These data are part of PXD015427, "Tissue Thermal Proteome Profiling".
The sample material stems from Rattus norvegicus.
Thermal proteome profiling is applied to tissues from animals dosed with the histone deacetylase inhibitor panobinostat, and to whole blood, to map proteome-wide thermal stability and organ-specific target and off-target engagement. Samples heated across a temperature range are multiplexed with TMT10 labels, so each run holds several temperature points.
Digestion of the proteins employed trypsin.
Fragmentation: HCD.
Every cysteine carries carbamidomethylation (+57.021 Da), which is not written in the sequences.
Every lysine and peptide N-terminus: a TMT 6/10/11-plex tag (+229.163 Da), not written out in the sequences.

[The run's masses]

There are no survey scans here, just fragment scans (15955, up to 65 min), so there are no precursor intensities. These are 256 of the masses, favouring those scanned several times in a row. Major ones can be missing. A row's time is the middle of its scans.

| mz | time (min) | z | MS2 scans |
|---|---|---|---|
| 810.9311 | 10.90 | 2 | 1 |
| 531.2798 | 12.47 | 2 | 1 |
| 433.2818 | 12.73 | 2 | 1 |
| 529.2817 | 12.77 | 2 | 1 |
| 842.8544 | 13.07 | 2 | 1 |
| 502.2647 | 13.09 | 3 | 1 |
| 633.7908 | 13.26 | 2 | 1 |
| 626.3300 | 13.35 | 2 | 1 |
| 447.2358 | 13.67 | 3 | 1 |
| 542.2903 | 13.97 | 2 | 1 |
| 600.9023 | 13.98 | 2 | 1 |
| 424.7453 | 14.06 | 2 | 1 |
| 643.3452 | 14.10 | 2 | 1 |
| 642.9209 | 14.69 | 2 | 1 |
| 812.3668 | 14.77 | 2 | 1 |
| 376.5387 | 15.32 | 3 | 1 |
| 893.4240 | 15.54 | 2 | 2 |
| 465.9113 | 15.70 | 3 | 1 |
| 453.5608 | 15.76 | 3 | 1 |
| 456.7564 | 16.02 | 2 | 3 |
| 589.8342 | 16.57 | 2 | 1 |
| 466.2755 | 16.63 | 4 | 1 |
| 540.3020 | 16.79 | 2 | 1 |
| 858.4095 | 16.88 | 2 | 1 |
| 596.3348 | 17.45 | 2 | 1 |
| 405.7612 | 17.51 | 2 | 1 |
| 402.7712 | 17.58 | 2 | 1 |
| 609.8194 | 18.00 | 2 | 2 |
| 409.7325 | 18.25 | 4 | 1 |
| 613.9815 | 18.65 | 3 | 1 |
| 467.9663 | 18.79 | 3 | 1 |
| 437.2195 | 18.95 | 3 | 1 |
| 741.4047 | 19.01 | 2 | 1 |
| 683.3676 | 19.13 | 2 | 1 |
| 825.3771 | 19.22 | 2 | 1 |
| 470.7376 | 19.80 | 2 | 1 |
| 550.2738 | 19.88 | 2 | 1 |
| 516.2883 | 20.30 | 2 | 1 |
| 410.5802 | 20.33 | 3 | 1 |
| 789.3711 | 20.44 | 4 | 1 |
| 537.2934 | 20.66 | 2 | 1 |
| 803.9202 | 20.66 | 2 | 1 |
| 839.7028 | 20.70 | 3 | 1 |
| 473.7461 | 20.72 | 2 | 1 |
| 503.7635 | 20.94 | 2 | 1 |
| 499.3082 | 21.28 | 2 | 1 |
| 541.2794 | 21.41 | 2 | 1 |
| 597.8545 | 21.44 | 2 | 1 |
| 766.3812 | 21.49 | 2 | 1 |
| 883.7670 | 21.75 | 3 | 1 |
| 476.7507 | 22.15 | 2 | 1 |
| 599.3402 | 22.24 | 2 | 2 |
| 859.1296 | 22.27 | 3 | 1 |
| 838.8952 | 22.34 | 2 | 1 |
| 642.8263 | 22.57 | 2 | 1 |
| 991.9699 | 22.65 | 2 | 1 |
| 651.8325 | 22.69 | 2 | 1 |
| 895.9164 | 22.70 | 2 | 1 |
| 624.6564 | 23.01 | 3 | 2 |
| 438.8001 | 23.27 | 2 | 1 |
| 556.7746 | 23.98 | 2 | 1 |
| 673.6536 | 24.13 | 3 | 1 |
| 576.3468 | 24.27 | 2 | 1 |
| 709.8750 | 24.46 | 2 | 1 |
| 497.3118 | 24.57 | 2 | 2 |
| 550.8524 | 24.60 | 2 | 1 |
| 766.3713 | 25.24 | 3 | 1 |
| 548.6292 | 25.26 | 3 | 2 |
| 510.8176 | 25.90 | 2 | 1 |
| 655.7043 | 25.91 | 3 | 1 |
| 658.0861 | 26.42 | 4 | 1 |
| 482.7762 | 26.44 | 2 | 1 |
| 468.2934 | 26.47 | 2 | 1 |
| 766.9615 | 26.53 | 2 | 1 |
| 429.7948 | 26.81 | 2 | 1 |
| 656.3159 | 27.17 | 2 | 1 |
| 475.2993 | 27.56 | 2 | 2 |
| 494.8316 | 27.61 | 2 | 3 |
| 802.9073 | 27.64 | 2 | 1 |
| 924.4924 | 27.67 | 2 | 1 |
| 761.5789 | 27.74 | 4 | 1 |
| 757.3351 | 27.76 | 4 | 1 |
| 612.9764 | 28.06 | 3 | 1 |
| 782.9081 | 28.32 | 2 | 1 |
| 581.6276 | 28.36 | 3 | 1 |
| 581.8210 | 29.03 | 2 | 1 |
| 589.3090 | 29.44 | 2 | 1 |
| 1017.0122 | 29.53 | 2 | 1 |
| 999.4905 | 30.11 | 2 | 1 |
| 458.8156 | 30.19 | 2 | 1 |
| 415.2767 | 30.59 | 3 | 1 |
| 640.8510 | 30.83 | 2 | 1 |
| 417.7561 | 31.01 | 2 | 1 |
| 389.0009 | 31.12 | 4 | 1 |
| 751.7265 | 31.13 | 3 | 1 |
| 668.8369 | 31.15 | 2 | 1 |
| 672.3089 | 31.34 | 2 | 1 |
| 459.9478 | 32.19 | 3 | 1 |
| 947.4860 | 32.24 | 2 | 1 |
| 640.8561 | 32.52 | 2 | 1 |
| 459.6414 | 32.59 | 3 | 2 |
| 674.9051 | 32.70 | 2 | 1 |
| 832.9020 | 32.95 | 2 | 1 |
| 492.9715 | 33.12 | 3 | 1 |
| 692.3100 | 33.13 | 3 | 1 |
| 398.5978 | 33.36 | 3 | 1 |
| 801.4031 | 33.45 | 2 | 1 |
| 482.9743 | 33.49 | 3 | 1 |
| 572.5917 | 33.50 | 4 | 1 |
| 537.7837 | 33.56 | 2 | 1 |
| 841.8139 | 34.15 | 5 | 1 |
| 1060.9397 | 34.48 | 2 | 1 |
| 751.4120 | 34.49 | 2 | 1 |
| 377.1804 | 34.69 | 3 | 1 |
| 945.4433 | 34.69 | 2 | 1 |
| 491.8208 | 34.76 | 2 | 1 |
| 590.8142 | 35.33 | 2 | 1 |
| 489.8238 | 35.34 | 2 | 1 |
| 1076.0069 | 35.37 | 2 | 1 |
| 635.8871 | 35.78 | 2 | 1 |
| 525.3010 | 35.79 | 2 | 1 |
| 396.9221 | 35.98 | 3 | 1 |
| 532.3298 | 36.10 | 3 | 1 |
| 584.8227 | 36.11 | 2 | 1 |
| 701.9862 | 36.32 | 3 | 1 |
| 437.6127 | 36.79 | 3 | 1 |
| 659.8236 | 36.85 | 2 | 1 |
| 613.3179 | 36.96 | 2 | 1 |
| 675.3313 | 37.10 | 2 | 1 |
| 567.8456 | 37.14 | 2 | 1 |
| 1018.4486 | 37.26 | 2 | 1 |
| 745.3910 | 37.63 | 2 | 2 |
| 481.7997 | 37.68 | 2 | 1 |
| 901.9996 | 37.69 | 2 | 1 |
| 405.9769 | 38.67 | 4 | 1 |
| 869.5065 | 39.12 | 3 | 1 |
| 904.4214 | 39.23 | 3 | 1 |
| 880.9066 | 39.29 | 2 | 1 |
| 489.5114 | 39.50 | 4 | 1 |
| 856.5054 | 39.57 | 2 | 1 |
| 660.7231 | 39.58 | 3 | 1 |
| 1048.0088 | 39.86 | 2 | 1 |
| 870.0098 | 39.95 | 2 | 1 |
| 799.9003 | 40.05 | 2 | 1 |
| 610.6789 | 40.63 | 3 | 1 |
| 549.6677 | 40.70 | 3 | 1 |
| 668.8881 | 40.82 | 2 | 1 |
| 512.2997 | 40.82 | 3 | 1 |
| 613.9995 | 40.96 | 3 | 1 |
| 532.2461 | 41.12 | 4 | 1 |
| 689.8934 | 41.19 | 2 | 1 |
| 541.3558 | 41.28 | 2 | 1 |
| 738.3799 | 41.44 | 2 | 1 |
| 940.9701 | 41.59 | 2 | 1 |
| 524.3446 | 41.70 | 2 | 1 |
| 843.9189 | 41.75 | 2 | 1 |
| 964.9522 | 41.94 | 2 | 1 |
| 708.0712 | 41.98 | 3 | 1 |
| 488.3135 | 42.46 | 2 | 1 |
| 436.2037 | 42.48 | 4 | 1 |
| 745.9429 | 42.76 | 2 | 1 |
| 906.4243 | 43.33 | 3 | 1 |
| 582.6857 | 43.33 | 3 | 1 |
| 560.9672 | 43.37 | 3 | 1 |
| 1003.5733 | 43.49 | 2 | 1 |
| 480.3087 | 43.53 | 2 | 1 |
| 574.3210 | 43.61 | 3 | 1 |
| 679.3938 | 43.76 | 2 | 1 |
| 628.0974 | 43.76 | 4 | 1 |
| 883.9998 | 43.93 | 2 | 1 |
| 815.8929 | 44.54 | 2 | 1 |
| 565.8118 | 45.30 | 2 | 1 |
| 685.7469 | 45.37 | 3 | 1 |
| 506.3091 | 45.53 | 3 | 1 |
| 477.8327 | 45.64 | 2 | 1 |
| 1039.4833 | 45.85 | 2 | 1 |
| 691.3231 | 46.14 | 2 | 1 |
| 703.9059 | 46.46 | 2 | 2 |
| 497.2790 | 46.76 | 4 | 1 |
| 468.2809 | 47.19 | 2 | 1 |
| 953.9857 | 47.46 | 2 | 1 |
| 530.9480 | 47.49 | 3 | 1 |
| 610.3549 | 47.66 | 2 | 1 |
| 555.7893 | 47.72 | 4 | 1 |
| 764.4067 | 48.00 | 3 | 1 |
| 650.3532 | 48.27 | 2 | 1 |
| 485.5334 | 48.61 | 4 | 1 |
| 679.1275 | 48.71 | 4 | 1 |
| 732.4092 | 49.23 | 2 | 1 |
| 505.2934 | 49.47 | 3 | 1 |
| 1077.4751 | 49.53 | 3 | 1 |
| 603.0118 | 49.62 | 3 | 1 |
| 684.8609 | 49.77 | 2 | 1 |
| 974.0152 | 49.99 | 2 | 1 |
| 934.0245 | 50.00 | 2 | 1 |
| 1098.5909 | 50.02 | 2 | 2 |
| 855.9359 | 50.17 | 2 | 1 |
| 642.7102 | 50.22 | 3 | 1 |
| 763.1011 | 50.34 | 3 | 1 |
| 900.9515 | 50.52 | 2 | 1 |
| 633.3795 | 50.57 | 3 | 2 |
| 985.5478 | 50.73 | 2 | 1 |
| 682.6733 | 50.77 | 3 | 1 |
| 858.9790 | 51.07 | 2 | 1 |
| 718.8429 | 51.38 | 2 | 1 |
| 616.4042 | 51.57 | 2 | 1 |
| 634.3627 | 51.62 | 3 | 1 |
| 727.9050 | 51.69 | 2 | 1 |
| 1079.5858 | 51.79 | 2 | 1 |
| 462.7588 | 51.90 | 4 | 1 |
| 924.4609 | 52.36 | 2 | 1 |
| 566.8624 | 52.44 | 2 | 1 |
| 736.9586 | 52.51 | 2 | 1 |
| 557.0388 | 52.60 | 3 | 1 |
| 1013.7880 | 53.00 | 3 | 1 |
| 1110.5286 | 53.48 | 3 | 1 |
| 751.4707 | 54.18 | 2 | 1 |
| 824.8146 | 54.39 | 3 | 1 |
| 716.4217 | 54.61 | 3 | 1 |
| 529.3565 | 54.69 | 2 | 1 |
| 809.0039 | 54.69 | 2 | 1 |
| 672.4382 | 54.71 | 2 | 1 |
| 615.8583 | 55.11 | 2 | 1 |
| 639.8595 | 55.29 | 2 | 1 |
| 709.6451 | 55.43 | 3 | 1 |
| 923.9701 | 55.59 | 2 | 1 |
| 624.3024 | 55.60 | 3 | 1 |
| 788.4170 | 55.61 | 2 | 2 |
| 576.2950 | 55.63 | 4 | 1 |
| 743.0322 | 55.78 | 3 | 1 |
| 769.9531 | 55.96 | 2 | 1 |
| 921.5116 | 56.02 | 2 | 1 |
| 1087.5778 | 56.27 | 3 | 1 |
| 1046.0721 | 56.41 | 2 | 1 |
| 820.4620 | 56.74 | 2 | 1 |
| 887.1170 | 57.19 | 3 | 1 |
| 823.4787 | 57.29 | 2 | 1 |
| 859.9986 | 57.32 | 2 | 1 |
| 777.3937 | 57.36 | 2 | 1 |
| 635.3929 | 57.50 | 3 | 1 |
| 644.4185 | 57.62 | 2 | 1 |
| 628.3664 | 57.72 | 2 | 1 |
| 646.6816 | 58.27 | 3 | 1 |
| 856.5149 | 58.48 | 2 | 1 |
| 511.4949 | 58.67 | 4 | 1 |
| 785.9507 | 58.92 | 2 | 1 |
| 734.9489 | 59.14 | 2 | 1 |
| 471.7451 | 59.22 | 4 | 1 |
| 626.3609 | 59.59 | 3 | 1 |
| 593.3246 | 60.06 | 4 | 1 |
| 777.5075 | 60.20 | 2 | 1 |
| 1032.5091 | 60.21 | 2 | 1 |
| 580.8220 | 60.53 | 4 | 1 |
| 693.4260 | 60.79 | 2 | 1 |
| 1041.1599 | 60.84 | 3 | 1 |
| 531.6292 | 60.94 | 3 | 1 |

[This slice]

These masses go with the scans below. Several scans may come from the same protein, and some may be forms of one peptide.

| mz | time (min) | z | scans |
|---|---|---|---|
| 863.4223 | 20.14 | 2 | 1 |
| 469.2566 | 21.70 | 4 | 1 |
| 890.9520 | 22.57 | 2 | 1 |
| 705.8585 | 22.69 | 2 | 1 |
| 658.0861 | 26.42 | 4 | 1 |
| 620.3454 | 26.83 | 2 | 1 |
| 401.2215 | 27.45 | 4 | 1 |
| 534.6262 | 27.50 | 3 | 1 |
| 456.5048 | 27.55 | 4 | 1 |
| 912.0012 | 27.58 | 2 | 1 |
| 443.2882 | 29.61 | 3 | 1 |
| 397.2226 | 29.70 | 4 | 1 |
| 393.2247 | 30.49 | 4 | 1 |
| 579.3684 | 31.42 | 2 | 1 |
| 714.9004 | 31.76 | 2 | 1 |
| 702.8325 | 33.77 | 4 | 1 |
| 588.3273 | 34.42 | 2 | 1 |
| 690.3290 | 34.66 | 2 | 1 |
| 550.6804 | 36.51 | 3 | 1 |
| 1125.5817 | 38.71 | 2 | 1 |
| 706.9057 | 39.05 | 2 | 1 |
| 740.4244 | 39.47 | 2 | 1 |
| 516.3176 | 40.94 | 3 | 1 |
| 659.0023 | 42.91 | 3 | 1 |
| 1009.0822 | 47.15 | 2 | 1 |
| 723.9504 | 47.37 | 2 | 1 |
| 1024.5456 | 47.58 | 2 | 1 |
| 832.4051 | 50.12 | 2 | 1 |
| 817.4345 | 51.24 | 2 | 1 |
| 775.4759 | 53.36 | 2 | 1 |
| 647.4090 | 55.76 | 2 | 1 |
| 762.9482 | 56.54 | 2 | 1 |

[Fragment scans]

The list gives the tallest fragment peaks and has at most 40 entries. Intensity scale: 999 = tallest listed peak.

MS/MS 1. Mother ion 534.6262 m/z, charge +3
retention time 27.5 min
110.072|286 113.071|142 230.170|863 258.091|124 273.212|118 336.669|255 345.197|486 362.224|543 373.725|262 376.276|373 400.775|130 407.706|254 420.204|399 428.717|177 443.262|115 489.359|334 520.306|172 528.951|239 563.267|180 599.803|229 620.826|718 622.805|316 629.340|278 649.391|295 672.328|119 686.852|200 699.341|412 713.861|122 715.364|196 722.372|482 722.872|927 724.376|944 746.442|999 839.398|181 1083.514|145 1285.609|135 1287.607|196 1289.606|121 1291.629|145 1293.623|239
Peak identities: immonium H = 110.072, cleaved tag = 230.170, int. PC = 258.091, b1 = 345.197, y4(2+) = 373.725, y1 = 376.276, b4-NH3(2+) = 420.204, b4(2+) = 428.717, y5-NH3(2+) = 443.262, y2 = 489.359, y6(2+) = 520.306, precursor-NH3(3+) = 528.951, b2 = 563.267, y7-NH3(2+) = 620.826, y7(2+) = 629.340, y3 = 649.391, a3 = 672.328, y4 = 746.442, b4-NH3 = 839.398
Putative IDs: {"DW[+31.9898]HRPCLK": 0.90}
Source protein: Cysteine-rich protein 1 (Crip1, P63255)

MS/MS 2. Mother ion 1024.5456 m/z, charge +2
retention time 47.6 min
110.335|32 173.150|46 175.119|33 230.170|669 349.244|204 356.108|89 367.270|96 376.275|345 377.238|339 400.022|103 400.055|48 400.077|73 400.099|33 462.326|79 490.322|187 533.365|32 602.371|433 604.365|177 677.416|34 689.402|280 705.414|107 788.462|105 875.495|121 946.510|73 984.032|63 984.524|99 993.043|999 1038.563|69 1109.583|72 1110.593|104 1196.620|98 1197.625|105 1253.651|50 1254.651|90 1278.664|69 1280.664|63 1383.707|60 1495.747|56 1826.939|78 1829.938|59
Peak identities: cleaved tag = 230.170, a1 = 349.244, y1 = 376.275, b1 = 377.238, a2 = 462.326, b2 = 490.322, y3 = 602.371, b3 = 604.365, a4 = 677.416, y4 = 689.402, b4 = 705.414, y5 = 788.462, y6 = 875.495, y7 = 1038.563, b8-CH4SO = 1109.583, b9-CH4SO = 1196.620, b9-CH4SO M+1 = 1197.625
Putative IDs: {"FLNTM[+15.9949]SAYSVSPEK": 0.99}
Source protein: Lysophosphatidic acid phosphatase type 6 (Acp6, F6Q1U6)

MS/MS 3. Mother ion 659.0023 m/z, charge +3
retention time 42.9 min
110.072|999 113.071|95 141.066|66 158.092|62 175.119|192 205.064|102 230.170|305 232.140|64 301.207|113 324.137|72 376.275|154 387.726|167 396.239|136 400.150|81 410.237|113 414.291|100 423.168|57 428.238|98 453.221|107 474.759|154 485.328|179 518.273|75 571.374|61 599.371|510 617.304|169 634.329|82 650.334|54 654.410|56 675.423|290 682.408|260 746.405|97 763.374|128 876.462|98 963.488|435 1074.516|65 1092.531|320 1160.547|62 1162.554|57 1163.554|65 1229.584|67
Peak identities: immonium H = 110.072, y1-NH3 = 158.092, y1 = 175.119, cleaved tag = 230.170, y2 = 232.140, b1 = 301.207, b2 = 414.291, b3 = 485.328, a4 = 571.374, b4 = 599.371, y5-NH3 = 617.304, y5 = 634.329, b5-CH4SO = 682.408, b5 = 746.405, y6 = 763.374, y7 = 876.462, y8 = 963.488, y9-H2O = 1074.516, y9 = 1092.531, y10 = 1229.584
Putative IDs: {"ALANM[+15.9949]HESLEW[+31.9898]LAGR": 0.85}
Source protein: Exocyst complex component 4 (Exoc4, Q62824)

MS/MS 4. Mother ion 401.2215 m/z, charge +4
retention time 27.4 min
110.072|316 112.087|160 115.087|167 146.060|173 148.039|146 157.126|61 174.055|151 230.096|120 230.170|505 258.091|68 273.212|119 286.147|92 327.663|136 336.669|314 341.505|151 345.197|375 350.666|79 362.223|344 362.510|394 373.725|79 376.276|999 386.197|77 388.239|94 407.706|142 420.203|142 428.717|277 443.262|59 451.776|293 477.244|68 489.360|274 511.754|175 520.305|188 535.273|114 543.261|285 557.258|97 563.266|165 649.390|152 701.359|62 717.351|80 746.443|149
The same neutral mass as scan 1, in a different charge state and at about the same time. The peaks in common include scan 1's b2, b4(2+), y1, y2, y3, y4, y4(2+) and y6(2+).
Peak identities: immonium H = 110.072, immonium R-NH3 = 112.087, int. PC-CO = 230.096, cleaved tag = 230.170, int. PC = 258.091, b4(3+) = 286.147, b1 = 345.197, b3(2+) = 350.666, y4(2+) = 373.725, y1 = 376.276, b4-NH3(2+) = 420.203, b4(2+) = 428.717, y5-NH3(2+) = 443.262, y5(2+) = 451.776, b5(2+) = 477.244, y2 = 489.360, y6(2+) = 520.305, a2 = 535.273, b6(2+) = 557.258, b2 = 563.266, y3 = 649.390, y4 = 746.443
Putative IDs: {"DW[+31.9898]HRPCLK": 0.90}
Source protein: Cysteine-rich protein 1 (Crip1, P63255)

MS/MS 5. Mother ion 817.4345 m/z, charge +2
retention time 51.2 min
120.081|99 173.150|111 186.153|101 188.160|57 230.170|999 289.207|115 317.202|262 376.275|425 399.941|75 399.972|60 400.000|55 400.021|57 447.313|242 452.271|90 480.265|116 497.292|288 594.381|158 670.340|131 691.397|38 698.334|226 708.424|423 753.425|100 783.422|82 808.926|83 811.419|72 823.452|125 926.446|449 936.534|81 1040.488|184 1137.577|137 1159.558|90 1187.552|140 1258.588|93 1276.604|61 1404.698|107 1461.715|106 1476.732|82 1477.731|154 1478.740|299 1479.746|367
Peak identities: immonium F = 120.081, cleaved tag = 230.170, a1 = 289.207, b1 = 317.202, y1 = 376.275, y2 = 447.313, a2 = 452.271, b2 = 480.265, y3 = 594.381, a3 = 670.340, y4-NH3 = 691.397, b3 = 698.334, y4 = 708.424, a4 = 783.422, precursor-NH3(2+) = 808.926, b4 = 811.419, y5 = 823.452, b5 = 926.446, y6 = 936.534, b6 = 1040.488, y7-NH3 = 1137.577, a7 = 1159.558, b7 = 1187.552, b8 = 1258.588
Putative IDs: {"SYW[+31.9898]LDNFAK": 0.90}
Source protein: Mitochondrial adenyl nucleotide antiporter SLC25A24 (Slc25a24, B1WC67)

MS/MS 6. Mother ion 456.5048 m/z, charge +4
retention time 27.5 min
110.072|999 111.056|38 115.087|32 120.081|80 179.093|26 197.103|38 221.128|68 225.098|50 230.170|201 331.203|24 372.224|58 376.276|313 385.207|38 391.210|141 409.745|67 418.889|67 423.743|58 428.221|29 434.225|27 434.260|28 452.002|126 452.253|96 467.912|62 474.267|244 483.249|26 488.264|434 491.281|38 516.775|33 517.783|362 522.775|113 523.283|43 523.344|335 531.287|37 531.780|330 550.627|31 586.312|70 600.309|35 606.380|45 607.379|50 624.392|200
Peak identities: immonium H = 110.072, immonium F = 120.081, int. SH-CO = 197.103, int. SH = 225.098, cleaved tag = 230.170, b4(2+) = 331.203, y4-H2O(2+) = 372.224, y1 = 376.276, b7(2+) = 423.743, b11(3+) = 434.225, b2 = 434.260, precursor-H2O(4+) = 452.002, precursor-NH3(4+) = 452.253, b12(3+) = 483.249, b8(2+) = 488.264, b3 = 491.281, b9-H2O(2+) = 522.775, y2 = 523.344, b9(2+) = 531.780, b10(2+) = 600.309, y3-H2O = 606.380, y3 = 624.392
Putative IDs: {"GFGR[+14.0157]GGAESHTFK": 0.90}
Source protein: Cysteine-rich protein 1 (Crip1, P63255)

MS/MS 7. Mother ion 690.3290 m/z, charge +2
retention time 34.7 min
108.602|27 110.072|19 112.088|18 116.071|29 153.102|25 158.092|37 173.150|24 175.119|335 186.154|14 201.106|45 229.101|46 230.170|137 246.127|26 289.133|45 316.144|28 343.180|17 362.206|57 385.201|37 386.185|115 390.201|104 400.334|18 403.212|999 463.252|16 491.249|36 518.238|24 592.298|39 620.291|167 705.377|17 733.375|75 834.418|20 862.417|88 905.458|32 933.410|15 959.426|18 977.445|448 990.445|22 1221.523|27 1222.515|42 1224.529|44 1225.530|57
Peak identities: immonium R-NH3 = 112.088, y1-NH3 = 158.092, y1 = 175.119, int. PM-CO = 201.106, int. PM = 229.101, cleaved tag = 230.170, y2-NH3 = 289.133, a1 = 362.206, y3-H2O = 385.201, y3-NH3 = 386.185, b1 = 390.201, y3 = 403.212, a2 = 463.252, b2 = 491.249, y4 = 518.238, a3 = 592.298, b3 = 620.291, a4 = 705.377, b4 = 733.375, a5 = 834.418, b5 = 862.417, b6-H2O = 959.426, b6 = 977.445
Putative IDs: {"CTELEDPMR": 0.99}
Source protein: Macrophage colony-stimulating factor 1 receptor (Csf1r, D4ACA7)

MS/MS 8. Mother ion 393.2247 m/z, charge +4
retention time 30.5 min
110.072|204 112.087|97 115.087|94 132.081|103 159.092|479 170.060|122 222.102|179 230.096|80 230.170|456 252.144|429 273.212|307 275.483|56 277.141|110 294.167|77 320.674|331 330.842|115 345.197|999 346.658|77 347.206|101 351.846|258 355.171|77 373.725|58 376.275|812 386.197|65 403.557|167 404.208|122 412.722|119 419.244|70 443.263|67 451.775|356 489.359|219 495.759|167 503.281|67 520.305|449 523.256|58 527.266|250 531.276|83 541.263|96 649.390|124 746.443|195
Relative to scan 1, the neutral mass is about 31.99 Da lighter. Recurring here: that scan's b1, y1, y2, y3, y4, y4(2+) and y6(2+). Shifted by that mass, divided by the ion's charge: that scan's b2 to 531.276, b4(2+) to 412.722.
Peak identities: immonium H = 110.072, immonium R-NH3 = 112.087, immonium W = 159.092, cleaved tag = 230.170, b4(3+) = 275.483, int. HR = 294.167, b1 = 345.197, y6(3+) = 347.206, y4(2+) = 373.725, y1 = 376.275, b4-NH3(2+) = 404.208, b4(2+) = 412.722, y5-NH3(2+) = 443.263, y5(2+) = 451.775, y2 = 489.359, a2 = 503.281, y6(2+) = 520.305, b2 = 531.276, b6(2+) = 541.263, y3 = 649.390, y4 = 746.443
Putative IDs: {"DWHRPCLK": 0.99}
Source protein: Cysteine-rich protein 1 (Crip1, P63255)

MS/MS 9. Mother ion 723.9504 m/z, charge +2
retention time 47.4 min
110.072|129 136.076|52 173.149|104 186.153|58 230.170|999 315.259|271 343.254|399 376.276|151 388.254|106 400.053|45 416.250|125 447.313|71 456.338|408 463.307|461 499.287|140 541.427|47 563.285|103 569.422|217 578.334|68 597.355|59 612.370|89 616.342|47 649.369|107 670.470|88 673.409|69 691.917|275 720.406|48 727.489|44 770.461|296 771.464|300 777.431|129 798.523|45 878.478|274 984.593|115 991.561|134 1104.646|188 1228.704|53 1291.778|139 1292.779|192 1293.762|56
Peak identities: cleaved tag = 230.170, a1 = 315.259, b1 = 343.254, y1 = 376.276, b2 = 456.338, y2 = 463.307, a3 = 541.427, b3 = 569.422, y3 = 578.334, y4 = 649.369, b4 = 670.470, y5 = 720.406, b5 = 727.489, y6 = 777.431, b6 = 798.523, y7 = 878.478, b8 = 984.593, y8 = 991.561, y9 = 1104.646
Putative IDs: {"ILITGAADSK": 0.99}
Source protein: WD and tetratricopeptide repeats protein 1 (Wdtc1, A6ISW4)

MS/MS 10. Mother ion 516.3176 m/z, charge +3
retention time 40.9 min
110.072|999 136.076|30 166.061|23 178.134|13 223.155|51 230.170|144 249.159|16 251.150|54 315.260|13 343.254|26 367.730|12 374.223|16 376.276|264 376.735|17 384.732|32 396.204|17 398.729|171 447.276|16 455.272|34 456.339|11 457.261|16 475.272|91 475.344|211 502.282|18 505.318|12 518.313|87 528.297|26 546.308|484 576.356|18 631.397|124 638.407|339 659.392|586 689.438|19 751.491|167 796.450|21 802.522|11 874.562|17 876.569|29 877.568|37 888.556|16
Peak identities: immonium H = 110.072, immonium Y = 136.076, int. IH-CO = 223.155, cleaved tag = 230.170, int. IH = 251.150, b2 = 374.223, y1 = 376.276, b6(2+) = 398.729, a3 = 447.276, b7(2+) = 455.272, b3-H2O = 457.261, b3 = 475.272, y2 = 475.344, a4 = 518.313, b4-H2O = 528.297, b4 = 546.308, a5 = 631.397, y3 = 638.407, b5 = 659.392, y4 = 751.491, b6 = 796.450, y5 = 888.556
Putative IDs: {"GSTAIHLYVK": 0.99}
Source protein: Macrophage colony-stimulating factor 1 receptor (Csf1r, D4ACA7)

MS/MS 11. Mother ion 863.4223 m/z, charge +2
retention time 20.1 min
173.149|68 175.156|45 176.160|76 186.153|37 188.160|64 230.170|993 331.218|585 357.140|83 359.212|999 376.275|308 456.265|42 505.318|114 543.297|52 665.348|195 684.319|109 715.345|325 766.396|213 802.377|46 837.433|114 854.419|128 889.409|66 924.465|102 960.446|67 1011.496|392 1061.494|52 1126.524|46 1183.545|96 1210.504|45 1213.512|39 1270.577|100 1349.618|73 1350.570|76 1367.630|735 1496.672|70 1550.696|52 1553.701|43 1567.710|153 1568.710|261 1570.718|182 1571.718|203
Peak identities: cleaved tag = 230.170, a1 = 331.218, int. PSGD = 357.140, b1 = 359.212, y1 = 376.275, b2 = 456.265, y2 = 505.318, b3 = 543.297, y3 = 665.348, y11(2+) = 684.319, b5 = 715.345, y4 = 766.396, b6 = 802.377, y5 = 837.433, precursor-H2O(2+) = 854.419, b7 = 889.409, y6 = 924.465, b8 = 960.446, y7 = 1011.496, b9 = 1061.494, y8 = 1126.524, y9 = 1183.545, y10 = 1270.577, y11-H2O = 1349.618, b11 = 1350.570, y11 = 1367.630
Putative IDs: {"EPSGDSSATCEK": 0.99}
Source protein: Neutral amino acid transporter B(0) (Slc1a5, D3ZJ25)

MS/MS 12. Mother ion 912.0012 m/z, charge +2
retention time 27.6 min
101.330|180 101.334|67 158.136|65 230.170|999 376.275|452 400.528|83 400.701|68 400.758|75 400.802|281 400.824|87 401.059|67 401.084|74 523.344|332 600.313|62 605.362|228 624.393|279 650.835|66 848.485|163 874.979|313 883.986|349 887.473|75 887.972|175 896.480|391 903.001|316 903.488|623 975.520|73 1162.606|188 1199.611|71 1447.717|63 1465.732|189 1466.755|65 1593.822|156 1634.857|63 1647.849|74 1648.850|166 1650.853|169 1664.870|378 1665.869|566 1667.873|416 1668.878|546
Peak identities: cleaved tag = 230.170, y1 = 376.275, y2 = 523.344, b10(2+) = 600.313, y3 = 624.393, b11(2+) = 650.835, y5 = 848.485, precursor-H2O(2+) = 903.001, precursor-NH3(2+) = 903.488, b8 = 975.520, y9 = 1162.606, b10 = 1199.611, b12 = 1447.717
Putative IDs: {"GFGR[+14.0157]GGAESHTFK": 0.35}
Source protein: Cysteine-rich protein 1 (Crip1, P63255), if the peptide is right

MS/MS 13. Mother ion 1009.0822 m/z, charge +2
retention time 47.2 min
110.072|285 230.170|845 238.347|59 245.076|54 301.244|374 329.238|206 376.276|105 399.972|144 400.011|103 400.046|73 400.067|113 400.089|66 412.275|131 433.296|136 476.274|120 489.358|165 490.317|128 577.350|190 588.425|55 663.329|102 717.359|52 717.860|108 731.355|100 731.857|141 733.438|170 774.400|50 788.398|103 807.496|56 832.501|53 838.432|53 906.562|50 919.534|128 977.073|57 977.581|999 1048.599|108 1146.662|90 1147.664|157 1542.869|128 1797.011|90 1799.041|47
Peak identities: cleaved tag = 230.170, a1 = 301.244, b1 = 329.238, y1 = 376.276, b2-CH4SO = 412.275, y2 = 433.296, b2 = 476.274, y3 = 490.317, y4 = 577.350, y6 = 733.438, b6-CH4SO = 807.496, y7 = 832.501, b7-CH4SO = 906.562, y8 = 919.534, precursor-CH4SO(2+) = 977.073, y10 = 1146.662
Putative IDs: {"VM[+15.9949]PNAIVQSVGVSGGK": 0.99}
Source protein: Apoptosis-inducing factor 1, mitochondrial (Aifm1, Q9JM53)

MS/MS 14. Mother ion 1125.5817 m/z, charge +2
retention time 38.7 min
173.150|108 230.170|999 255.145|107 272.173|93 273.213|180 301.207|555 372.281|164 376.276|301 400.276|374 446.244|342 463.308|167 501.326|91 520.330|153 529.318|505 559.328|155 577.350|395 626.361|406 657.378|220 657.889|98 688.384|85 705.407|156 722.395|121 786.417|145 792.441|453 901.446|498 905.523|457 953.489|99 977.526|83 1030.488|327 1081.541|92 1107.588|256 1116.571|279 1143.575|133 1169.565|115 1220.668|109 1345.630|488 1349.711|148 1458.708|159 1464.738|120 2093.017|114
Peak identities: cleaved tag = 230.170, a1 = 273.213, b1 = 301.207, a2 = 372.281, y1 = 376.276, b2 = 400.276, y2 = 463.308, a3 = 501.326, y3 = 520.330, b3 = 529.318, y4 = 577.350, b4 = 657.378, y5-NH3 = 688.384, y5 = 705.407, b5 = 786.417, y6 = 792.441, b6 = 901.446, y7 = 905.523, b7 = 1030.488, y9 = 1107.588, precursor-H2O(2+) = 1116.571, b8 = 1143.575, y10 = 1220.668, b10 = 1345.630, y11 = 1349.711, b11 = 1458.708, y12 = 1464.738
Putative IDs: {"AVEQEDELSDISQGGSK": 0.99}
Source protein: C-Jun-amino-terminal kinase-interacting protein 4 (Spag9, A0A0G2K6E8)

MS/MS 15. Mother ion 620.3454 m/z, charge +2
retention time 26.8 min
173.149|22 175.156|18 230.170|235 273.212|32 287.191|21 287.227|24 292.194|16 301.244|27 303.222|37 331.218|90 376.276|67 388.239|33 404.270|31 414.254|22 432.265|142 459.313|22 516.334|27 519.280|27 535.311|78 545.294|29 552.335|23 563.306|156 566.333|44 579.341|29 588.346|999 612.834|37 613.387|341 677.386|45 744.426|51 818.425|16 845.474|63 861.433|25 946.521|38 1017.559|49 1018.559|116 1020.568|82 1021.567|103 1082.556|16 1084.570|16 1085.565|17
Peak identities: cleaved tag = 230.170, a1 = 303.222, b1 = 331.218, y1 = 376.276, a2 = 404.270, b2-H2O = 414.254, b2 = 432.265, y2-CH4SO = 459.313, y3-CH4SO = 516.334, a3 = 535.311, b3-H2O = 545.294, b3 = 563.306, precursor-CH4SO(2+) = 588.346, y4-CH4SO = 613.387, y4 = 677.386, y5-CH4SO = 744.426, y6-CH4SO = 845.474
Putative IDs: {"TTMPGM[+15.9949]K": 0.99}
Source protein: Aminopeptidase-like 1 (Npepl1, A0A8I5Y6D5)

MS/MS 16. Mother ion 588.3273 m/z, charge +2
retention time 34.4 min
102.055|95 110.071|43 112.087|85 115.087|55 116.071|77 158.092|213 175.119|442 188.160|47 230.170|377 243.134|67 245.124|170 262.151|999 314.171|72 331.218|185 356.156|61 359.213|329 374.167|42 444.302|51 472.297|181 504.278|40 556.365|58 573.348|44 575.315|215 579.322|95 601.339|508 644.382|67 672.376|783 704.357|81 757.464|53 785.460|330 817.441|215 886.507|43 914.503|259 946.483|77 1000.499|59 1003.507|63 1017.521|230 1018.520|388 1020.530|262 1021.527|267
Peak identities: immonium E = 102.055, immonium R-NH3 = 112.087, y1-NH3 = 158.092, y1 = 175.119, cleaved tag = 230.170, int. LE = 243.134, y2-NH3 = 245.124, y2 = 262.151, int. LEA = 314.171, a1 = 331.218, b1 = 359.213, y3-NH3 = 374.167, a2 = 444.302, b2 = 472.297, y4 = 504.278, a3 = 573.348, y5 = 575.315, precursor-H2O(2+) = 579.322, b3 = 601.339, a4 = 644.382, b4 = 672.376, y6 = 704.357, a5 = 757.464, b5 = 785.460, y7 = 817.441, a6 = 886.507, b6 = 914.503
Putative IDs: {"ELEAIESR": 0.99}
Source protein: Filamin A interacting protein 1-like (Filip1l, D4A900)

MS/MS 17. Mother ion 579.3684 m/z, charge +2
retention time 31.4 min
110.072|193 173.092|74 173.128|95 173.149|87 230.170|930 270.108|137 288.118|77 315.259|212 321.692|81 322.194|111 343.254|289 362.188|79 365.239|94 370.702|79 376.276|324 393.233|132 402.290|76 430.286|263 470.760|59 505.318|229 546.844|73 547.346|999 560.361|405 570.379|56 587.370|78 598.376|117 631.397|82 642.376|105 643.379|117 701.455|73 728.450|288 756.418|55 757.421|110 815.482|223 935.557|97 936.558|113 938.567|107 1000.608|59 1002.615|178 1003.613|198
Peak identities: cleaved tag = 230.170, a1 = 315.259, b1 = 343.254, y1 = 376.276, a2 = 402.290, b2 = 430.286, y3 = 560.361, a4 = 570.379, b4 = 598.376, y4 = 631.397, y5 = 728.450, y6 = 815.482
Putative IDs: {"LSPAPSK": 0.80}
Source protein: Nuclear factor NF-kappa-B p105 subunit (Nfkb1, Q63369), if the peptide is right

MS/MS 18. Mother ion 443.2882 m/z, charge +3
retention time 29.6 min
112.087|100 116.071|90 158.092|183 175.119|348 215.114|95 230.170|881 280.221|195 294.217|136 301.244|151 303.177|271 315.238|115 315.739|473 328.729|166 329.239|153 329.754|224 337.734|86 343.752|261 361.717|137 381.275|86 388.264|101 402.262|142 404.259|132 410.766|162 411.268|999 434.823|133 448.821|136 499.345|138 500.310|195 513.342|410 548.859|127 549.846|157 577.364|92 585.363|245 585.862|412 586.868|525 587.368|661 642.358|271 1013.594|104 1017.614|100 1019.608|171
Peak identities: immonium R-NH3 = 112.087, y1-NH3 = 158.092, y1 = 175.119, y2-NH3 = 215.114, cleaved tag = 230.170, a1 = 301.244, y3 = 303.177, b1 = 329.239, b2(2+) = 343.752, b4(2+) = 448.821, y7(2+) = 500.310, b5(2+) = 513.342, b6(2+) = 548.859, y6 = 642.358
Putative IDs: {"VKPLEAGR": 0.99}
Source protein: Macrophage colony-stimulating factor 1 receptor (Csf1r, D4ACA7)

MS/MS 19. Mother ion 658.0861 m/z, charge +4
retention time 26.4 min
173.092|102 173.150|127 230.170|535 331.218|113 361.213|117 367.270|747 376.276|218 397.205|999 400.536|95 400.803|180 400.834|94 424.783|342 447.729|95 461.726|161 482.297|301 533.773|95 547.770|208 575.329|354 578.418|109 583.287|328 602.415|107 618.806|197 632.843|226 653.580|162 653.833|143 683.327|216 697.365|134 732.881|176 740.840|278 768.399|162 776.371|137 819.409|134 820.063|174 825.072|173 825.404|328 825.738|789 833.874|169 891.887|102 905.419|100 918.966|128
Peak identities: int. AT = 173.092, cleaved tag = 230.170, y2(2+) = 367.270, y1 = 376.276, b4(2+) = 397.205, y3(2+) = 424.783, b5(2+) = 461.726, y4(2+) = 482.297, b7(2+) = 547.770, y6(2+) = 575.329, b8(2+) = 583.287, b9(2+) = 618.806, y7(2+) = 632.843, precursor-H2O(4+) = 653.580, precursor-NH3(4+) = 653.833, b10(2+) = 683.327, y8(2+) = 697.365, y9(2+) = 732.881, b11(2+) = 740.840, y10(2+) = 768.399, b13(2+) = 833.874, b5-NH3 = 905.419, y13(2+) = 918.966
Putative IDs: {"YREDEATAAEDADDDKK": 0.99}
Source protein: Beta-catenin-like protein 1 (Ctnnbl1, Q4V8K2)

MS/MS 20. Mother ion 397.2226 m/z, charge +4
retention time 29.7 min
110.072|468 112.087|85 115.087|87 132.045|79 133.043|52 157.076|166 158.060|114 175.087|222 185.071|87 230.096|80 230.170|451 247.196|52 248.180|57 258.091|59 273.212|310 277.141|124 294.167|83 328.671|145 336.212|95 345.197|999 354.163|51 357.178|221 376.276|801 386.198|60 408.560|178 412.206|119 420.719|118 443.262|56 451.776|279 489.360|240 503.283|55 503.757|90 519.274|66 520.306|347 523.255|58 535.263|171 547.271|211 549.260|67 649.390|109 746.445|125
Compared with scan 8, this peptide measures about 15.99 Da heavier. Recurring here: that scan's b1, y1, y2, y3, y4, y5(2+) and y6(2+). Moved by the same mass, divided by the ion's charge: that scan's b2 to 547.271, b4(2+) to 420.719, b6(2+) to 549.260.
Peak identities: immonium H = 110.072, immonium R-NH3 = 112.087, immonium C(cam) = 133.043, int. PC-CO = 230.096, cleaved tag = 230.170, int. PC = 258.091, int. HR = 294.167, b1 = 345.197, y1 = 376.276, b4-NH3(2+) = 412.206, b4(2+) = 420.719, y5-NH3(2+) = 443.262, y5(2+) = 451.776, y2 = 489.360, a2 = 519.274, y6(2+) = 520.306, b2 = 547.271, b6(2+) = 549.260, y3 = 649.390, y4 = 746.445
Putative IDs: {"DW[+15.9949]HRPCLK": 0.90}
Source protein: Cysteine-rich protein 1 (Crip1, P63255)

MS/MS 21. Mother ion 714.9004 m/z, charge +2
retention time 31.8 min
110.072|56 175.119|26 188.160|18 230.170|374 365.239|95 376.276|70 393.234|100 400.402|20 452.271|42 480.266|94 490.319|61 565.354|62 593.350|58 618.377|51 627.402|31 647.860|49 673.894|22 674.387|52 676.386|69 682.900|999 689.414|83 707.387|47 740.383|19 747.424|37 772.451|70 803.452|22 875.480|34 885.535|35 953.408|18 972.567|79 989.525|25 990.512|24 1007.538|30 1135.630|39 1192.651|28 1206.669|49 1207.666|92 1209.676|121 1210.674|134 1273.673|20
Peak identities: cleaved tag = 230.170, a1 = 365.239, y1 = 376.276, b1 = 393.234, a2 = 452.271, b2 = 480.266, y2 = 490.319, a3 = 565.354, b3 = 593.350, y3 = 618.377, b4-CH4SO = 676.386, precursor-CH4SO(2+) = 682.900, y4 = 689.414, b4 = 740.383, b5-CH4SO = 747.424, y5-CH4SO = 772.451, b6-CH4SO = 875.480, y6-CH4SO = 885.535, y7-CH4SO = 972.567, b7-CH4SO = 989.525
Putative IDs: {"YSLM[+15.9949]AQNK": 0.99}
Source protein: Macrophage colony-stimulating factor 1 receptor (Csf1r, D4ACA7)

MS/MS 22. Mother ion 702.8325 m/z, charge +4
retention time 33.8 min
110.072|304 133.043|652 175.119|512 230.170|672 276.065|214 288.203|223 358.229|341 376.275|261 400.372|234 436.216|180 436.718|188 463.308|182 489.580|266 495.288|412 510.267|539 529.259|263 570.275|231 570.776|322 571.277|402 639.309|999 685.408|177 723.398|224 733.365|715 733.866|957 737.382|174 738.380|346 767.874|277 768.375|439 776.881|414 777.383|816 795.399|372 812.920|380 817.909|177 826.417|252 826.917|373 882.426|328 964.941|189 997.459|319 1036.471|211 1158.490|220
Peak identities: immonium H = 110.072, immonium C(cam) = 133.043, y1 = 175.119, cleaved tag = 230.170, int. CD = 276.065, b1 = 358.229, b2 = 495.288, y4 = 510.267, y5 = 639.309, b4 = 723.398, b10(2+) = 733.365, b10(2+) M+1 = 733.866, y6 = 738.380, b11-H2O(2+) = 767.874, b11-NH3(2+) = 768.375, b11(2+) = 776.881, y7-H2O = 777.383, y7 = 795.399, b12-NH3(2+) = 817.909, b12(2+) = 826.417, b12(2+) M+1 = 826.917, y8 = 882.426, y9 = 997.459
Putative IDs: {"QHIDELRDNDSVCDSGVETSFR": 0.99}
Source protein: Nuclear factor NF-kappa-B p105 subunit (Nfkb1, Q63369)

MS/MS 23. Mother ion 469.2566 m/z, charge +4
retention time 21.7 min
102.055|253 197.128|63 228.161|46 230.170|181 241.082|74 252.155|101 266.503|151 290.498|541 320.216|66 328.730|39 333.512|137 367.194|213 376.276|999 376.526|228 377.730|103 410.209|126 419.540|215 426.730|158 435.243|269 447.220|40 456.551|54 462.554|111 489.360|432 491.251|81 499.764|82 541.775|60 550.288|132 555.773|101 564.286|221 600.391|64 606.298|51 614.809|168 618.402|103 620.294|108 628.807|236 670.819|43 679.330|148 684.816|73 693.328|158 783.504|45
Peak identities: immonium E = 102.055, cleaved tag = 230.170, b4(3+) = 252.155, b5(3+) = 290.498, b3(2+) = 320.216, b6(3+) = 333.512, y1 = 376.276, b7(3+) = 376.526, b4(2+) = 377.730, b8(3+) = 419.540, b5-NH3(2+) = 426.730, b5(2+) = 435.243, b9(3+) = 462.554, y2 = 489.360, b6-NH3(2+) = 491.251, b6(2+) = 499.764, b7-NH3(2+) = 555.773, b7(2+) = 564.286, y3-H2O = 600.391, y3 = 618.402, b8-NH3(2+) = 620.294, b8(2+) = 628.807, b9-NH3(2+) = 684.816, b9(2+) = 693.328
Putative IDs: {"RPRDDEEEELK": 0.99}
Source protein: Beta-catenin-like protein 1 (Ctnnbl1, Q4V8K2)

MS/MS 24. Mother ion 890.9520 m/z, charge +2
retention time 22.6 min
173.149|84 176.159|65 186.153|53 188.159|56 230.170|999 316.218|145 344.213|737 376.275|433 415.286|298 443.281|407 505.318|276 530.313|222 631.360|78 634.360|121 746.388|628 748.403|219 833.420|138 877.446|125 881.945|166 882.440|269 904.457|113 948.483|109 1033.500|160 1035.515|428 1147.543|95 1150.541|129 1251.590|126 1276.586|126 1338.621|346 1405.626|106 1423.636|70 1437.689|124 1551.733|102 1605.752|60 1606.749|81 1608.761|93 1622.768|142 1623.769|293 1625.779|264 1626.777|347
Peak identities: cleaved tag = 230.170, a1 = 316.218, b1 = 344.213, y1 = 376.275, a2 = 415.286, b2 = 443.281, y2 = 505.318, b3 = 530.313, b4 = 631.360, y3 = 634.360, b5 = 746.388, y4 = 748.403, b6 = 833.420, y5 = 877.446, precursor-H2O(2+) = 881.945, precursor-NH3(2+) = 882.440, b7 = 904.457, y6 = 948.483, b8 = 1033.500, y7 = 1035.515, b9 = 1147.543, y8 = 1150.541, y9 = 1251.590, b10 = 1276.586, y10 = 1338.621, b11 = 1405.626, y11 = 1437.689
Putative IDs: {"NVSTDSAENEEK": 0.99}
Source protein: C-Jun-amino-terminal kinase-interacting protein 4 (Spag9, A0A0G2K6E8)

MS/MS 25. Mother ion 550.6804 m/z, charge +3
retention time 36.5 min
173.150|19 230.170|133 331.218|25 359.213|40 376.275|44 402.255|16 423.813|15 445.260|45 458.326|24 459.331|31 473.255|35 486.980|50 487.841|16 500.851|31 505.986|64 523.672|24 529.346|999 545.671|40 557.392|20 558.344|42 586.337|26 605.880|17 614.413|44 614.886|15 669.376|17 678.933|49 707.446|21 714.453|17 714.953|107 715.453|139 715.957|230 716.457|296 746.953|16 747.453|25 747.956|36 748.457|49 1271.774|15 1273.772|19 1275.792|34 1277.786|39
Peak identities: cleaved tag = 230.170, a1 = 331.218, b1 = 359.213, y1 = 376.275, y3(2+) = 423.813, a2 = 445.260, y4(2+) = 459.331, b2 = 473.255, precursor-CH4SO(3+) = 529.346, a3 = 558.344, b3 = 586.337, b4-CH4SO = 669.376
Putative IDs: {"ENLM[+15.9949]ALKK": 0.90}
Source protein: Palmitoyl-protein thioesterase 1 (Ppt1, P45479)

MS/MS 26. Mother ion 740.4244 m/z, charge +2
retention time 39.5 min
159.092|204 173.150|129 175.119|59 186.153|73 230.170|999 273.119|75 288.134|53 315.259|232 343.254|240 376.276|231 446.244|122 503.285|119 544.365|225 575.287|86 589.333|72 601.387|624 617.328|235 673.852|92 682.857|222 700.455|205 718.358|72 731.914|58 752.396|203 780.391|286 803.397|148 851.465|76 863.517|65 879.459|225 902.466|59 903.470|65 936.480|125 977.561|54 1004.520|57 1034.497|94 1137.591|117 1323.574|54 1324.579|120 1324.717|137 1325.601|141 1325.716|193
Peak identities: cleaved tag = 230.170, a1 = 315.259, b1 = 343.254, y1 = 376.276, b2 = 503.285, y3 = 544.365, a3 = 589.333, y4 = 601.387, b3 = 617.328, y5 = 700.455, precursor-NH3(2+) = 731.914, a4 = 752.396, b4 = 780.391, a5 = 851.465, y6 = 863.517, b5 = 879.459, b6 = 936.480, y7 = 977.561, y8 = 1137.591
Putative IDs: {"ICNYVGPAK": 0.99}
Source protein: Nuclear factor NF-kappa-B p105 subunit (Nfkb1, Q63369)

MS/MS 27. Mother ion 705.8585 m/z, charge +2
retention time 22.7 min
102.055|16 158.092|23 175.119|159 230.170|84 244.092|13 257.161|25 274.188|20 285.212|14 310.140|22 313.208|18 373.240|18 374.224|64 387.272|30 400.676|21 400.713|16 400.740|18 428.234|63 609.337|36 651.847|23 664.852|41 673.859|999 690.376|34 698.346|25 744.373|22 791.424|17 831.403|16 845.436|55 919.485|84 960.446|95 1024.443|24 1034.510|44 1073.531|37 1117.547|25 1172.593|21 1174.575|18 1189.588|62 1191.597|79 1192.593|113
Peak identities: immonium E = 102.055, y1-NH3 = 158.092, y1 = 175.119, cleaved tag = 230.170, y2-NH3 = 257.161, y2 = 274.188, y3 = 387.272, b2-CH4SO = 428.234, precursor-CH4SO(2+) = 673.859, y6 = 690.376, b5-CH4SO = 744.373, y7 = 791.424, b6-CH4SO = 831.403, y8 = 919.485, b7-CH4SO = 960.446, b7 = 1024.443, y9 = 1034.510, b8-CH4SO = 1073.531, b9-CH4SO = 1172.593
Putative IDs: {"M[+15.9949]DQTSSEIVR": 0.99}
Source protein: DNA-directed RNA polymerase III subunit RPC3 (Polr3c, Q5XIL3)

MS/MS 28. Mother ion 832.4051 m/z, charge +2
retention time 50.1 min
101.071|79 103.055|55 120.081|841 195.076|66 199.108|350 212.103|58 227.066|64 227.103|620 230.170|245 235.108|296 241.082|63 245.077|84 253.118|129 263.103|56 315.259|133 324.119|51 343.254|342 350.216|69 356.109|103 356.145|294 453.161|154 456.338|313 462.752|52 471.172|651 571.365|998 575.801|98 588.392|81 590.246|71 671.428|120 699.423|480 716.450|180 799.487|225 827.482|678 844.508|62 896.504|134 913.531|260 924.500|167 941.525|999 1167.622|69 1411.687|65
Peak identities: immonium Q = 101.071, immonium F = 120.081, int. PE-CO = 199.108, int. NP = 212.103, int. ED-H2O = 227.066, int. PE = 227.103, cleaved tag = 230.170, y2-H2O = 235.108, int. ED = 245.077, y2 = 253.118, int. DF = 263.103, a1 = 315.259, b1 = 343.254, int. PEE = 356.145, b2 = 456.338, int. PEED = 471.172, b3 = 571.365, a4 = 671.428, b4 = 699.423, a5 = 799.487, b5 = 827.482, a6 = 913.531, b6-NH3 = 924.500, b6 = 941.525, b8 = 1167.622, b10 = 1411.687
Putative IDs: {"LLDQQNPEEDFS": 0.99}
Source protein: Adapter molecule crk (Crk, Q63768)

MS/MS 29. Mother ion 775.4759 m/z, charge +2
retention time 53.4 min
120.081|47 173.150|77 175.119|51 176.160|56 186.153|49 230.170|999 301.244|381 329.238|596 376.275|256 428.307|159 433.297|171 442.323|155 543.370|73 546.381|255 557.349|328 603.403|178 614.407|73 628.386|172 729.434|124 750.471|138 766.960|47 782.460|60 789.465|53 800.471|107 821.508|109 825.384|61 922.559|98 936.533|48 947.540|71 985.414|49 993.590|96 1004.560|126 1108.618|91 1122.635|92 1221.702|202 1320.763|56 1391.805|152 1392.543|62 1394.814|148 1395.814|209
Peak identities: immonium F = 120.081, cleaved tag = 230.170, a1 = 301.244, b1 = 329.238, y1 = 376.275, b2 = 428.307, y2 = 433.297, y3 = 546.381, b3 = 557.349, y4 = 603.403, b4 = 628.386, b5 = 729.434, y5 = 750.471, precursor-NH3(2+) = 766.960, b6-H2O = 782.460, b6 = 800.471, y6 = 821.508, y7 = 922.559, b7 = 947.540, y8 = 993.590, b8 = 1004.560, y9 = 1122.635, y10 = 1221.702
Putative IDs: {"VVEATAFGLGK": 0.99}
Source protein: Macrophage colony-stimulating factor 1 receptor (Csf1r, D4ACA7)

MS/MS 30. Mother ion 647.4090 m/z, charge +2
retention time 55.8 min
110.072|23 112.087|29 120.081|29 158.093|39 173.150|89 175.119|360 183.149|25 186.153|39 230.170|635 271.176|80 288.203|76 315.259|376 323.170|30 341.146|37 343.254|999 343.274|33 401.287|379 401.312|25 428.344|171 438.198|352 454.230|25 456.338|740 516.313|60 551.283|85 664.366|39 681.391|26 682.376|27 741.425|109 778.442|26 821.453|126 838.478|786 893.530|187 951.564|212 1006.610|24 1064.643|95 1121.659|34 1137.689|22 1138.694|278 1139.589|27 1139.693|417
Peak identities: immonium R-NH3 = 112.087, y1-NH3 = 158.093, y1 = 175.119, cleaved tag = 230.170, y2-NH3 = 271.176, y2 = 288.203, a1 = 315.259, int. PPQ = 323.170, int. PQD = 341.146, b1 = 343.254, y3 = 401.287, a2 = 428.344, int. PPQD = 438.198, int. PQDI = 454.230, b2 = 456.338, y4 = 516.313, int. PPQDI = 551.283, int. PPQDIL = 664.366, y6 = 741.425, y7-NH3 = 821.453, y7 = 838.478, b6 = 893.530, y8 = 951.564, b7 = 1006.610
Putative IDs: {"LIPPQDILR": 0.99}
Source protein: Exocyst complex component 4 (Exoc4, Q62824)

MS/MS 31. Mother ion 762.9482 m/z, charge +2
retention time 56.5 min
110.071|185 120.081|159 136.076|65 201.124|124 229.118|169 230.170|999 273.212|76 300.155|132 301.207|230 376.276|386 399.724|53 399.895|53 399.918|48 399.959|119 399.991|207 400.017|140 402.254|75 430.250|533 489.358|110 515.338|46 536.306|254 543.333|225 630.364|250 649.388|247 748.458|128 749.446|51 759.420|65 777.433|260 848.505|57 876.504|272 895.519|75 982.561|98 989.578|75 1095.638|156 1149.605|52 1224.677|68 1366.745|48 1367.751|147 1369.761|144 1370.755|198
Peak identities: immonium F = 120.081, int. IS = 201.124, cleaved tag = 230.170, a1 = 273.212, b1 = 301.207, y1 = 376.276, a2 = 402.254, b2 = 430.250, a3 = 515.338, y2 = 536.306, b3 = 543.333, b4 = 630.364, y3 = 649.388, y4 = 748.458, b5-H2O = 759.420, b5 = 777.433, a6 = 848.505, b6 = 876.504, y5 = 895.519, y6 = 982.561, b7 = 989.578, y7 = 1095.638, b8 = 1149.605, y8 = 1224.677
Putative IDs: {"AEISFVLCK": 0.99}
Source protein: Probable RNA-binding protein EIF1AD (Eif1ad, Q5RKI6)

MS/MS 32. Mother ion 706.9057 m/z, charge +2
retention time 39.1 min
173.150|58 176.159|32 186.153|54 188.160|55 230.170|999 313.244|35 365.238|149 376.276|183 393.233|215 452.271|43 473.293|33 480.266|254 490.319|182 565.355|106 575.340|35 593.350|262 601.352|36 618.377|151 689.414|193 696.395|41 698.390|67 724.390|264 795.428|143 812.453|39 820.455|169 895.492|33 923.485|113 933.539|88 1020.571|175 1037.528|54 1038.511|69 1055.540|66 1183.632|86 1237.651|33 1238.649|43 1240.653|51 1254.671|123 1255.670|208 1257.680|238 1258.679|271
Relative to scan 21, the neutral mass is about 15.99 Da lighter. Recurring here: scan 21's b1, b2, b3, y1, y2, y3 and y4. Moved by the same mass: that scan's b4 to 724.390.
Peak identities: cleaved tag = 230.170, a1 = 365.238, y1 = 376.276, b1 = 393.233, a2 = 452.271, y2-NH3 = 473.293, b2 = 480.266, y2 = 490.319, a3 = 565.355, b3-H2O = 575.340, b3 = 593.350, y3-NH3 = 601.352, y3 = 618.377, y4 = 689.414, a4 = 696.395, precursor-NH3(2+) = 698.390, b4 = 724.390, b5 = 795.428, y5 = 820.455, a6 = 895.492, b6 = 923.485, y6 = 933.539, y7 = 1020.571, b7 = 1037.528
Putative IDs: {"YSLMAQNK": 0.99}
Source protein: Macrophage colony-stimulating factor 1 receptor (Csf1r, D4ACA7)

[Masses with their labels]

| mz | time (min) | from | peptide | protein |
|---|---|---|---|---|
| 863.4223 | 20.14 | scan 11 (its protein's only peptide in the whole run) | EPSGDSSATCEK | Slc1a5 (rests on one peptide) |
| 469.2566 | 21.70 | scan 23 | RPRDDEEEELK | Ctnnbl1 |
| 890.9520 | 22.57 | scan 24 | NVSTDSAENEEK | Spag9 |
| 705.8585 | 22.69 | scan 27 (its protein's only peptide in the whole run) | M[+15.9949]DQTSSEIVR | Polr3c (rests on one peptide) |
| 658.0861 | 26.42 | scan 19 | YREDEATAAEDADDDKK | Ctnnbl1 |
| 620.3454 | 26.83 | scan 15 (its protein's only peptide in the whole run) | TTMPGM[+15.9949]K | Npepl1 (rests on one peptide) |
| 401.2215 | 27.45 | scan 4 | DW[+31.9898]HRPCLK | Crip1 |
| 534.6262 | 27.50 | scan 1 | DW[+31.9898]HRPCLK | Crip1 |
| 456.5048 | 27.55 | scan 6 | GFGR[+14.0157]GGAESHTFK | Crip1 |
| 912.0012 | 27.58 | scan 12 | GFGR[+14.0157]GGAESHTFK (only a guess) | Crip1, if the peptide is right |
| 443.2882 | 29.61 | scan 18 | VKPLEAGR | Csf1r |
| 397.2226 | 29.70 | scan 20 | DW[+15.9949]HRPCLK | Crip1 |
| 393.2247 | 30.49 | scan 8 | DWHRPCLK | Crip1 |
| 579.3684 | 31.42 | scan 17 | LSPAPSK (uncertain) | Nfkb1, if the peptide is right |
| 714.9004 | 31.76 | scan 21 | YSLM[+15.9949]AQNK | Csf1r |
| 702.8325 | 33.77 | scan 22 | QHIDELRDNDSVCDSGVETSFR | Nfkb1 |
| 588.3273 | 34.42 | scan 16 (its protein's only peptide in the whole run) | ELEAIESR | Filip1l (rests on one peptide) |
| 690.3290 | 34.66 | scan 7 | CTELEDPMR | Csf1r |
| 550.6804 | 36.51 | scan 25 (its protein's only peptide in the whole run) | ENLM[+15.9949]ALKK | Ppt1 (rests on one peptide) |
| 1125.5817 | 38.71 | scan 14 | AVEQEDELSDISQGGSK | Spag9 |
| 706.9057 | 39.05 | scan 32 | YSLMAQNK | Csf1r |
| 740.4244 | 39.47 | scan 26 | ICNYVGPAK | Nfkb1 |
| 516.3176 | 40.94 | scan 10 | GSTAIHLYVK | Csf1r |
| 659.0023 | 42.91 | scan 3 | ALANM[+15.9949]HESLEW[+31.9898]LAGR | Exoc4 |
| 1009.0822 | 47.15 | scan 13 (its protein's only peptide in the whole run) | VM[+15.9949]PNAIVQSVGVSGGK | Aifm1 (rests on one peptide) |
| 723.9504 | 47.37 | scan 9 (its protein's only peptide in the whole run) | ILITGAADSK | Wdtc1 (rests on one peptide) |
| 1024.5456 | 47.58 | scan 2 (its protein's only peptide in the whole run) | FLNTM[+15.9949]SAYSVSPEK | Acp6 (rests on one peptide) |
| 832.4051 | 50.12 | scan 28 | LLDQQNPEEDFS | Crk |
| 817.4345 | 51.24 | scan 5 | SYW[+31.9898]LDNFAK | Slc25a24 |
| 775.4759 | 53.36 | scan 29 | VVEATAFGLGK | Csf1r |
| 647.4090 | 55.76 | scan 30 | LIPPQDILR | Exoc4 |
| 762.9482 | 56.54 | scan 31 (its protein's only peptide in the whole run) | AEISFVLCK | Eif1ad (rests on one peptide) |

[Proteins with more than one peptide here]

- Scans 1, 4, 6, 8 and 20: 2 peptides of Cysteine-rich protein 1 (Crip1, P63255). These scans cover residues 23-30 and 65-77 of its 77 residues. Scan 12 may belong here too.
- Scans 3 and 30: 2 peptides of Exocyst complex component 4 (Exoc4, Q62824). These scans cover residues 695-703 and 710-724 of its 975 residues.
- Scans 7, 10, 18, 21, 29 and 32: 5 peptides of Macrophage colony-stimulating factor 1 receptor (Csf1r, D4ACA7). These scans cover residues 128-146, 413-428 and 638-648 of its 1022 residues.
- Scans 14 and 24: 2 peptides of C-Jun-amino-terminal kinase-interacting protein 4 (Spag9, A0A0G2K6E8). These scans cover residues 257-273 and 327-338 of its 1352 residues.
- Scans 19 and 23: 2 peptides of Beta-catenin-like protein 1 (Ctnnbl1, Q4V8K2). These scans cover residues 17-27 and 41-57 of its 563 residues.
- Scans 22 and 26: 2 peptides of Nuclear factor NF-kappa-B p105 subunit (Nfkb1, Q63369). These scans cover residues 85-93 and 918-939 of its 973 residues. Scan 17 may belong here too.